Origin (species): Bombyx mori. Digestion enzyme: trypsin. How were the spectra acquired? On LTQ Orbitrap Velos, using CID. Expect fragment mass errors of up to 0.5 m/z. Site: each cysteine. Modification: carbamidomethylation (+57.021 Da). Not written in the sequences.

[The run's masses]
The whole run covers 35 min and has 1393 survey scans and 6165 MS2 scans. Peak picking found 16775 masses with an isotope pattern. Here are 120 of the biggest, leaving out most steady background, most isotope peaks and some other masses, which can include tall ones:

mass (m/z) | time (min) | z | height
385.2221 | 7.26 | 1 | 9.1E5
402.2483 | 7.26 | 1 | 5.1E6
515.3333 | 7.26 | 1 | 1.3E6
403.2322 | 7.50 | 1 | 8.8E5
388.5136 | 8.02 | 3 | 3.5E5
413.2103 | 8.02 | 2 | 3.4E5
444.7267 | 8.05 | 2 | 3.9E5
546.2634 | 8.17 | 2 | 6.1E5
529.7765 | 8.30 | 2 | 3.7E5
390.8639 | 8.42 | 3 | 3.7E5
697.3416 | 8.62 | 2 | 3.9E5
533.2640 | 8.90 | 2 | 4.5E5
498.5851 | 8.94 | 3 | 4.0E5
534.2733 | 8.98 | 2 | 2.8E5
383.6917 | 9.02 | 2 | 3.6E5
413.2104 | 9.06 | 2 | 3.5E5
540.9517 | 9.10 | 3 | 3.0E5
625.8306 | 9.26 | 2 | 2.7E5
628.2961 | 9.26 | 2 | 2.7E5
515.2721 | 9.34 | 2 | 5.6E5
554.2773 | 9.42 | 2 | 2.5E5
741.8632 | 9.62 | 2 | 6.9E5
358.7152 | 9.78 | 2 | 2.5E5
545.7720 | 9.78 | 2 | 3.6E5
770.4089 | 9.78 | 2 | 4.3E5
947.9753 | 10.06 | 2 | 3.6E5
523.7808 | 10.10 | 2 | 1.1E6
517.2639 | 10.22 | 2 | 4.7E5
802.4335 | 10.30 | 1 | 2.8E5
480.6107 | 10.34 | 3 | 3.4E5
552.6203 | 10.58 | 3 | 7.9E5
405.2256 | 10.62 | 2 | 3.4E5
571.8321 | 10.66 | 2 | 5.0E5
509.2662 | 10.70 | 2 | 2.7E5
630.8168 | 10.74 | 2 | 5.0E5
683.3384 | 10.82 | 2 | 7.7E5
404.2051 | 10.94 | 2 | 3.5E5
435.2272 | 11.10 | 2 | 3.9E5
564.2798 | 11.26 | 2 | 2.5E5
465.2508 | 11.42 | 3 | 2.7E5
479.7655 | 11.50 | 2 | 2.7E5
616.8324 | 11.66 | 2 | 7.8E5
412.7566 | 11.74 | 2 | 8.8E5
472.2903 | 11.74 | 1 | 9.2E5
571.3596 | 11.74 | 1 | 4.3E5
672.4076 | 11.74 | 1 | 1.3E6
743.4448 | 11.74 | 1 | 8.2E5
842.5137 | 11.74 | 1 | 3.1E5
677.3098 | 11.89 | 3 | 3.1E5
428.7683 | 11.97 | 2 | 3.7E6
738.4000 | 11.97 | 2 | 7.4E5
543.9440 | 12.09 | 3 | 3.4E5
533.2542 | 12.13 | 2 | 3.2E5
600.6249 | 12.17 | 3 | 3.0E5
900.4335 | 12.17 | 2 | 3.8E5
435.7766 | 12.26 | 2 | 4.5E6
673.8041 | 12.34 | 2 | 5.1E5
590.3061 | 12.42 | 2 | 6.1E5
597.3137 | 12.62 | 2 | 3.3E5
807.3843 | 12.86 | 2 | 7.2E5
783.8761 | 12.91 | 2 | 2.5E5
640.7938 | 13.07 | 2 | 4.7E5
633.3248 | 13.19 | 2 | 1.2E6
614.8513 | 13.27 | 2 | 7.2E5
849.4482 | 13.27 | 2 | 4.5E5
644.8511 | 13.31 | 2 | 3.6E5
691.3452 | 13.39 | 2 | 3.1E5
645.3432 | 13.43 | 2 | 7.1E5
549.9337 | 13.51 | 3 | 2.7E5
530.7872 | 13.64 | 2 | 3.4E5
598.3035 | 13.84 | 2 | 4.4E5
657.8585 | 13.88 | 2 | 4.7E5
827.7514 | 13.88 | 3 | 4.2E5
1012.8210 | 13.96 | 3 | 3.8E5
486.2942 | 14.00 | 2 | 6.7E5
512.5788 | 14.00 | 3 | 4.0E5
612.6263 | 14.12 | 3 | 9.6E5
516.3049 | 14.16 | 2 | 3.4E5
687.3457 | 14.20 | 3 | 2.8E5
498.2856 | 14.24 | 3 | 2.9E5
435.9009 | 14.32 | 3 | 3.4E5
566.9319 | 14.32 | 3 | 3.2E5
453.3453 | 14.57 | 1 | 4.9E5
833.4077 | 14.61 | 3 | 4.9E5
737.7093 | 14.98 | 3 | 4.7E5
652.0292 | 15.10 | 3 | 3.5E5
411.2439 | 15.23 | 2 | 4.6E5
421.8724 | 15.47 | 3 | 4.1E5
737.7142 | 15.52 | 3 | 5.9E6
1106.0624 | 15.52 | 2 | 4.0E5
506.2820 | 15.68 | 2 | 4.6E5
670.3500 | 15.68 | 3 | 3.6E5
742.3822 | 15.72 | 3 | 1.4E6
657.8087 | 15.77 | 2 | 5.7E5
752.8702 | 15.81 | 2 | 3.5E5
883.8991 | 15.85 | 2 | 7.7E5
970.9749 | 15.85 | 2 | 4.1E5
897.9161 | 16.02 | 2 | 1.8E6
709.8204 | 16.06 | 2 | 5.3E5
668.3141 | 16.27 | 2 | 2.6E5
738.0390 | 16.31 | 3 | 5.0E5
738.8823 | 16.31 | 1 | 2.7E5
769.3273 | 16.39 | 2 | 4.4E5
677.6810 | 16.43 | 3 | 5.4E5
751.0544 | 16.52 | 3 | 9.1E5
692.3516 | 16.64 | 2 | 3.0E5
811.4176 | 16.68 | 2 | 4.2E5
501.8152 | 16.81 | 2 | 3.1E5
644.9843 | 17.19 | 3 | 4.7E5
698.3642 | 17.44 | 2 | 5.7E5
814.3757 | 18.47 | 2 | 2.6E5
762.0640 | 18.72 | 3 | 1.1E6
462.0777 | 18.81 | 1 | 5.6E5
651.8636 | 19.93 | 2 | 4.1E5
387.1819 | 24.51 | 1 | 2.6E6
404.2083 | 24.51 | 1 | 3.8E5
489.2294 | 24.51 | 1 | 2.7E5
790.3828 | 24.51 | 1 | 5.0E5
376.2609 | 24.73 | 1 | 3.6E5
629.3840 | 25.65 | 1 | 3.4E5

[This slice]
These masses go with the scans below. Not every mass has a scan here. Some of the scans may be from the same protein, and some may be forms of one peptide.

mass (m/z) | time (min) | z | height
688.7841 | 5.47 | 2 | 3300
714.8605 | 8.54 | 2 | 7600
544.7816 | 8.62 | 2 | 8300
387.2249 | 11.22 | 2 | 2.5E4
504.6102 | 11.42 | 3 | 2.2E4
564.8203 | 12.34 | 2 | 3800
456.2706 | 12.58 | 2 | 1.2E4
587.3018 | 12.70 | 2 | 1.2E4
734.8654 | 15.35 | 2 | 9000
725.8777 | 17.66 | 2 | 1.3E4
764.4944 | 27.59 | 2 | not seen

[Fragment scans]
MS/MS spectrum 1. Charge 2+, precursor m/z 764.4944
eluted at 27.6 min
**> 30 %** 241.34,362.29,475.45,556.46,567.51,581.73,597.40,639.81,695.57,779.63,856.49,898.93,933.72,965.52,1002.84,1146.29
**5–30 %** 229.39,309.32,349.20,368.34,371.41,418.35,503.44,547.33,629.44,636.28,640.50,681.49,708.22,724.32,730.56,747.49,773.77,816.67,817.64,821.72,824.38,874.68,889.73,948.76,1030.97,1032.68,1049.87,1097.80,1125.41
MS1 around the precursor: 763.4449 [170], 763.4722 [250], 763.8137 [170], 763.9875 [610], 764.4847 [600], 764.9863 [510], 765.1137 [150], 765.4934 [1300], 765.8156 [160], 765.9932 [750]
Shortlist: none found

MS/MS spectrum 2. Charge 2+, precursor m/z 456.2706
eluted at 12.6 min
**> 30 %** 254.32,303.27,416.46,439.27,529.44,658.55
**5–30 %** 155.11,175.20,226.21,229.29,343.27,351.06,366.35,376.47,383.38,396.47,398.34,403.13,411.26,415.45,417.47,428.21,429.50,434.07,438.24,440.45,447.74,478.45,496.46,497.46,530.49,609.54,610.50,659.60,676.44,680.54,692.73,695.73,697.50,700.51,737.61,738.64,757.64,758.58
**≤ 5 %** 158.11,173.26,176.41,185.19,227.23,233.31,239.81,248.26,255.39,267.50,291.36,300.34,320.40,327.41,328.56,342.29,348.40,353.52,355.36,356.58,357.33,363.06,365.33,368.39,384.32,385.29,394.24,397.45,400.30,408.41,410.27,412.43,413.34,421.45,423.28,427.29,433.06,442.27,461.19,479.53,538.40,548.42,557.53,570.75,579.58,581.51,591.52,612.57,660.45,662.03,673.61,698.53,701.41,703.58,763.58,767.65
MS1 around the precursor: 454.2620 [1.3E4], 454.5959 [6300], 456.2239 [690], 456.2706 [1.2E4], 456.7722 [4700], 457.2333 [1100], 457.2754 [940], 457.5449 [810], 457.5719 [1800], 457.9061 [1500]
Shortlist:
- GPVEILQR | 99%
Annotation: 658.55: y5+ | 416.46: y3+ | 529.44: y4+ | 303.27: y2+ | 254.32: b3+ | 496.46: b5+ | 659.60: y5+ 13C | 609.54: b6+ | 757.64: y6+ | 175.20: y1+ | 530.49: y4+ 13C | 383.38: b4+ | 478.45: b5-H2O+ | 226.21: a3+ | 155.11: b2+ | 447.74: prec-H2O++ | 417.47: y3+ 13C | 610.50: b6+ 13C | 758.58: y6+ 13C | 737.61: b7+ | 497.46: b5+ 13C | 384.32: b4+ 13C | 365.33: b4-H2O+ | 479.53: b5-H2O+ 13C | 591.52: b6-H2O+

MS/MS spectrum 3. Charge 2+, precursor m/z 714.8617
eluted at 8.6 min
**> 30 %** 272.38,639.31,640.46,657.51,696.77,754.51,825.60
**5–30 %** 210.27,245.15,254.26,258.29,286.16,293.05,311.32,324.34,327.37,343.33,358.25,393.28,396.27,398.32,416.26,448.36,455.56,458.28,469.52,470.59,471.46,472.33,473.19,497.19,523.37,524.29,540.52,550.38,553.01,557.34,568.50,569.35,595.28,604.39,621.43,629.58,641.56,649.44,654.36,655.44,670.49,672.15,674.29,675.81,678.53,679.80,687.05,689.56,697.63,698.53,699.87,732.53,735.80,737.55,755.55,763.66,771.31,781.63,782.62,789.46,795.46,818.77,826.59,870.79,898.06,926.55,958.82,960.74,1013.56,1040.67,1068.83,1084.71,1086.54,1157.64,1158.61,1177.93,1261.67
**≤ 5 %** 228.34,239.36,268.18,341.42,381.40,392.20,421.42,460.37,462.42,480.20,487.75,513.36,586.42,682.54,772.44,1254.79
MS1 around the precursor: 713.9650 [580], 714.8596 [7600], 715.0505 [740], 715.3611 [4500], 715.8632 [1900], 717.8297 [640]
Shortlist:
- ASSVASTANPAEAPR | 99%
Annotation: 754.51: y7+ | 825.60: y8+ | 657.51: b8-H2O+ | 272.38: y2+ | 640.46: y6+ | 343.33: y3+ | 926.55: y9+ | 1013.56: y10+ | 755.55: y7+ 13C | 1157.64: b13+ | 1084.71: y11+ | 327.37: b4-H2O+ | 1086.54: b12+ | 641.56: y6+ 13C | 604.39: b7+ | 789.46: b9+ | 416.26: b5+ | 254.26: y2-H2O+ | 472.33: y4+ | 826.59: y8+ 13C | 737.55: y7-NH3+ | 398.32: b5-H2O+ | 1254.79: b14+ | 586.42: b7-H2O+ | 228.34: b3-H2O+

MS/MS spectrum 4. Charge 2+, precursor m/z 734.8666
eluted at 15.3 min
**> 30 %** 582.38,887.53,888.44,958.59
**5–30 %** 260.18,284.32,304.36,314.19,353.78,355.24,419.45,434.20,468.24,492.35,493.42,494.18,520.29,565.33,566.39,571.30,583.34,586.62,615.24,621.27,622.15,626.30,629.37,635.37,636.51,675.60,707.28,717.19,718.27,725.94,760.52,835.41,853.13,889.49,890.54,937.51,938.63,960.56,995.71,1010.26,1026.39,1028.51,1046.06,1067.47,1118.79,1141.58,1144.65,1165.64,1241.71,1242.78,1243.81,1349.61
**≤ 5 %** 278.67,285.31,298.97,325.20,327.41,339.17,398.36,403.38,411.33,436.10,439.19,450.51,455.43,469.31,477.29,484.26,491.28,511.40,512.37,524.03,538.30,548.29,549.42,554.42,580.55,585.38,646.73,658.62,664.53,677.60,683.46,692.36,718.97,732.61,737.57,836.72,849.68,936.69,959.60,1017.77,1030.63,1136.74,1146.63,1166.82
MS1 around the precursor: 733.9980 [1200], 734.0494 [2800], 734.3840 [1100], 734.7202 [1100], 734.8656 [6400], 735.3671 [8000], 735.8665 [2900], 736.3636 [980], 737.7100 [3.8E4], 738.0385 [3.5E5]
Shortlist:
- NLPWAPGVNTDER | 99%
Annotation: 887.53: y8+ | 582.38: b5+ | 958.59: y9+ | 621.27: y11++ | 1241.71: y11+ | 1242.78: y11+ 13C | 565.33: b5-NH3+ | 583.34: b5+ 13C | 1165.64: b11+ | 566.39: b5-NH3+ 13C | 1144.65: y10+ | 520.29: y4+ | 493.42: b4-H2O+ | 304.36: y2+ | 959.60: y9+ 13C | 511.40: b4+ | 1166.82: b11+ 13C | 325.20: b3+ | 554.42: a5+

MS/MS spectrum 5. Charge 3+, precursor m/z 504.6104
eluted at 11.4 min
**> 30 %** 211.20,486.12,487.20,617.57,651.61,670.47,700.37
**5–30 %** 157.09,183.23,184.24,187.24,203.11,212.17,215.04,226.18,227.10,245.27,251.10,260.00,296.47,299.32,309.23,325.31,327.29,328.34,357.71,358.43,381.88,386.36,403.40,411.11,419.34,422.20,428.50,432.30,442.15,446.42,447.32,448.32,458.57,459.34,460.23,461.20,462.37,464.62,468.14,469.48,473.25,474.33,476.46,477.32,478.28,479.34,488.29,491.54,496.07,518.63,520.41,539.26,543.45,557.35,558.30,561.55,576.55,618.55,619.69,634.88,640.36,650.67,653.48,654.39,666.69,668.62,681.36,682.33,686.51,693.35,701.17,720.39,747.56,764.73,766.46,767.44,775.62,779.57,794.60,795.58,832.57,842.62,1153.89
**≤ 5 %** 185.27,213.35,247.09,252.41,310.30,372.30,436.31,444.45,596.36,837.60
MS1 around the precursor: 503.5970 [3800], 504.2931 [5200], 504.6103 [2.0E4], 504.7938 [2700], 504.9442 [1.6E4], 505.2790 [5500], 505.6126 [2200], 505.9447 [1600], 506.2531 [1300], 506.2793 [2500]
Shortlist:
- LPSENEPKPPLYK | 99%
Annotation: 486.12: y8++ | 211.20: b2+ | 651.61: y11++ | 617.57: y5+ | 670.47: b6+ | 618.55: y5+ 13C | 422.20: y7++ | 309.23: y5++ | 543.45: y9++ | 520.41: y4+ | 767.44: b7+ | 183.23: a2+ | 842.62: y7+

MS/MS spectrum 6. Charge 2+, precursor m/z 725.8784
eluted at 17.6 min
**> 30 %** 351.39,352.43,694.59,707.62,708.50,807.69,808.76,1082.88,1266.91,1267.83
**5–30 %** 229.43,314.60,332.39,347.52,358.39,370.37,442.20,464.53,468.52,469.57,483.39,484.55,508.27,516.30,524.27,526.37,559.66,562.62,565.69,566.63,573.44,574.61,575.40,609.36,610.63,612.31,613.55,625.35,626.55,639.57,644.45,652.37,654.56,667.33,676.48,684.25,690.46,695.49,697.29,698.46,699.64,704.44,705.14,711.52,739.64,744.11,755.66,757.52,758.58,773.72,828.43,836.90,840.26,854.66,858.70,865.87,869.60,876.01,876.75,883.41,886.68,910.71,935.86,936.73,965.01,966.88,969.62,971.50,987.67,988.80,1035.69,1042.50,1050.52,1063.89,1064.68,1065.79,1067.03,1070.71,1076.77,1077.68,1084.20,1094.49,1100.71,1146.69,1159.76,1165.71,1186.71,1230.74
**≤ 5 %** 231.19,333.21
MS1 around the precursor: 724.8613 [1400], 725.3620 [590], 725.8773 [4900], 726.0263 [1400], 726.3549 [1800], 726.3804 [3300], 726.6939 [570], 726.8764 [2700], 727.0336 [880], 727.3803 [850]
Shortlist:
- AITDDQLETIFGK | 99%
Annotation: 1266.91: y11+ | 351.39: y3+ | 807.69: y7+ | 694.59: y6+ | 1267.83: y11+ 13C | 808.76: y7+ 13C | 464.53: y4+ | 935.86: y8+ | 1100.71: b10+ | 644.45: b6+ | 987.67: b9+ | 1165.71: y10+ | 1230.74: b11-NH3+ | 757.52: b7+ | 739.64: b7-H2O+ | 969.62: b9-H2O+ | 695.49: y6+ 13C | 886.68: b8+ | 936.73: y8+ 13C | 468.52: y8++ | 516.30: b5+ | 676.48: y6-H2O+ | 758.58: b7+ 13C | 869.60: b8-NH3+

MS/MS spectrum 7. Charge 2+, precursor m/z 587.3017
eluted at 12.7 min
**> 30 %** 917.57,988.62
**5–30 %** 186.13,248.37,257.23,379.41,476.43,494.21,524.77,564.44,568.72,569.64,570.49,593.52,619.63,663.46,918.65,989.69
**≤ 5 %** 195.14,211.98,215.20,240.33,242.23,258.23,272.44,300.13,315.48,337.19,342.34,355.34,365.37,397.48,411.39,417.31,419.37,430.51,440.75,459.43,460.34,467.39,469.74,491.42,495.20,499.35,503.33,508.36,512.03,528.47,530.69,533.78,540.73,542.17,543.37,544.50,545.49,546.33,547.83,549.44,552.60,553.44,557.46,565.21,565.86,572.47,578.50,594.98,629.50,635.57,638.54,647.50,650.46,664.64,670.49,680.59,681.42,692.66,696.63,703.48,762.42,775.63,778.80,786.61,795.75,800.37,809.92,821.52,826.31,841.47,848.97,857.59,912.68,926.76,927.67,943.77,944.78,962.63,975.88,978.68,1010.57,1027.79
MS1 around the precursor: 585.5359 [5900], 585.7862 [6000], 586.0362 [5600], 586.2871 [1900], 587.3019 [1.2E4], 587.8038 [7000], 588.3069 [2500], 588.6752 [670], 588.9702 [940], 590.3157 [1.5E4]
Shortlist:
- GQAPNLVDMTK | 99%
Annotation: 917.57: y8+ | 988.62: y9+ | 918.65: y8+ 13C | 257.23: b3+ | 989.69: y9+ 13C | 494.21: y4+ | 186.13: b2+ | 379.41: y3+ | 248.37: y2+ | 663.46: b7-NH3+ | 593.52: y5+ | 564.44: b6-NH3+ | 495.20: y4+ 13C | 680.59: b7+ | 240.33: b3-NH3+ | 664.64: b7-NH3+ 13C

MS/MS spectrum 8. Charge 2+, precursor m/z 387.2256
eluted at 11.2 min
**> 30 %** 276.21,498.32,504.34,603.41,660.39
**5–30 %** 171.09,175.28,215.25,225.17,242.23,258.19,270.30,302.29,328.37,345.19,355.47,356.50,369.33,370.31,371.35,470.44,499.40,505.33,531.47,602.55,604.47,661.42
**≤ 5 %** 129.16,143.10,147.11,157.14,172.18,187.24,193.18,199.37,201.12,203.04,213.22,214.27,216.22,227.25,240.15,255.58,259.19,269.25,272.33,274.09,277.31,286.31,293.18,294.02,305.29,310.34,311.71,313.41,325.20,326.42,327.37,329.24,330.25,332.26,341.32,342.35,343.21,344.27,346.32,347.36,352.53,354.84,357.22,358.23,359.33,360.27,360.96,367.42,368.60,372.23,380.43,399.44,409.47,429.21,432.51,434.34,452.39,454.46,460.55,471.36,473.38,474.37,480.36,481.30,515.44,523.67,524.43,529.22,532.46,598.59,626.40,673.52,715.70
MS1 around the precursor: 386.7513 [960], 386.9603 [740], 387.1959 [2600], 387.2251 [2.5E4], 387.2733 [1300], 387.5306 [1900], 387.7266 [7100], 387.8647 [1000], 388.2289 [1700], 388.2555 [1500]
Shortlist:
- IGVLDEK | 90%
Annotation: 660.39: y6+ | 603.41: y5+ | 498.32: b5+ | 504.34: y4+ | 276.21: y2+ | 661.42: y6+ 13C | 270.30: b3+ | 258.19: y2-H2O+ | 171.09: b2+ | 604.47: y5+ 13C | 505.33: y4+ 13C | 499.40: b5+ 13C | 242.23: a3+ | 143.10: a2+ | 129.16: y1-H2O+ | 480.36: b5-H2O+ | 147.11: y1+

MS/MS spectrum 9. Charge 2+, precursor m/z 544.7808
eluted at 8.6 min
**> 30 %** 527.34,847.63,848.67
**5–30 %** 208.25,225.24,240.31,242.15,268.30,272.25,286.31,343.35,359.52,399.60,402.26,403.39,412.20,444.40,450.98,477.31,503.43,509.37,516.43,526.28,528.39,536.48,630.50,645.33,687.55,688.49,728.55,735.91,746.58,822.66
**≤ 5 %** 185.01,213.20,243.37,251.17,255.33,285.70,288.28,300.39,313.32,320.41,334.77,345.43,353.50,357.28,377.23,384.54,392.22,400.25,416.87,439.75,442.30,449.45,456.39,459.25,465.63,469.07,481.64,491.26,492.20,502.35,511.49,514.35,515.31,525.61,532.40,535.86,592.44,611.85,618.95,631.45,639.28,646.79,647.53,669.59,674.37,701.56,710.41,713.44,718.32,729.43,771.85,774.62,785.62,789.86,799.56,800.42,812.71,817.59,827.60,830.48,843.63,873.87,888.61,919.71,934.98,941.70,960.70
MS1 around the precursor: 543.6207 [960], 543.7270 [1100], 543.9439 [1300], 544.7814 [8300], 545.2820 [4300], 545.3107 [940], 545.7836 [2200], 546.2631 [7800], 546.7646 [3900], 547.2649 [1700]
Shortlist:
- LQCGSVTAPR | 99%
Annotation: 847.63: y8+ | 848.67: y8+ 13C | 687.55: y7+ | 444.40: y4+ | 242.15: b2+ | 402.26: b3+ | 272.25: y2+ | 526.28: y5-NH3+ | 225.24: b2-NH3+ | 343.35: y3+ | 630.50: y6+ | 728.55: b7-H2O+ | 688.49: y7+ 13C | 746.58: b7+ | 645.33: b6+ | 799.56: b8-H2O+ | 817.59: b8+ | 442.30: b4-NH3+ | 631.45: y6+ 13C | 459.25: b4+ | 669.59: y7-H2O+

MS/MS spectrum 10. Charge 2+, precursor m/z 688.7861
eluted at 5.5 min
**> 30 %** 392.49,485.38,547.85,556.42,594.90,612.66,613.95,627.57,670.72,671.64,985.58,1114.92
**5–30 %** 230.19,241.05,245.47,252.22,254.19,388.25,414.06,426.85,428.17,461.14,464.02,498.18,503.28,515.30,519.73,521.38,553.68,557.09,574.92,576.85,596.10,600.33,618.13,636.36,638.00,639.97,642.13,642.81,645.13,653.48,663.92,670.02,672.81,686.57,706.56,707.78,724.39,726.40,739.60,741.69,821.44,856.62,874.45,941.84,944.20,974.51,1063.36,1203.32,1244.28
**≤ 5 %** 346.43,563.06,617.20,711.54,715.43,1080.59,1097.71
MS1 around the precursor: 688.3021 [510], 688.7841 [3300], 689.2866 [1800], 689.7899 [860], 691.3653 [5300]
Shortlist:
- KGQGGGAANDEEED | 99%
Annotation: 985.58: b11+ | 392.49: y3+ | 556.42: b7+ | 627.57: b8+ | 485.38: b6+ | 503.28: y4-H2O+ | 741.69: b9+ | 856.62: b10+ | 874.45: y8-H2O+ | 821.44: y7+ | 724.39: b9-NH3+ | 521.38: y4+ | 1063.36: y11+ | 636.36: y5+ | 428.17: b5+ | 1097.71: b12-NH3+

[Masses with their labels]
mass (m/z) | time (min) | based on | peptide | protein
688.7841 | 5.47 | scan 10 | KGQGGGAANDEEED | RpS9
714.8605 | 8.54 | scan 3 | ASSVASTANPAEAPR | Protein PAT1 homolog 1 (A0A8R1WN01)
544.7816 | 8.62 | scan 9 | LQCGSVTAPR | Protein PAT1 homolog 1 (A0A8R1WN01)
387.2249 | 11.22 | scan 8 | IGVLDEK | RpS9
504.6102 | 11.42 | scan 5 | LPSENEPKPPLYK | RpL18A
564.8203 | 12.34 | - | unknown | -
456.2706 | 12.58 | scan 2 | GPVEILQR | Protein PAT1 homolog 1 (A0A8R1WN01)
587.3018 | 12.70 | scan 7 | GQAPNLVDMTK | Protein PAT1 homolog 1 (A0A8R1WN01)
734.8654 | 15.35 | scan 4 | NLPWAPGVNTDER | Sxl-1
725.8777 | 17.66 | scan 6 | AITDDQLETIFGK | Sxl-1
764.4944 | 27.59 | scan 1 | unknown | -

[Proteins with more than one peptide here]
- Scans 2, 3, 7 and 9: 4 peptides of Protein PAT1 homolog 1 (101739698, A0A8R1WN01). These scans cover residues 674-683, 703-717 and 1003-1021 of its 1033 residues.
- Scans 4 and 6: 2 peptides of Sex-lethal isoform 1 (Sxl-1, Q3HM26). These scans cover residues 159-171 and 310-322 of its 336 residues.
- Scans 8 and 10: 2 peptides of Small ribosomal subunit protein uS4 (RpS9, Q5UAN5). These scans cover residues 85-91 and 181-194 of its 194 residues.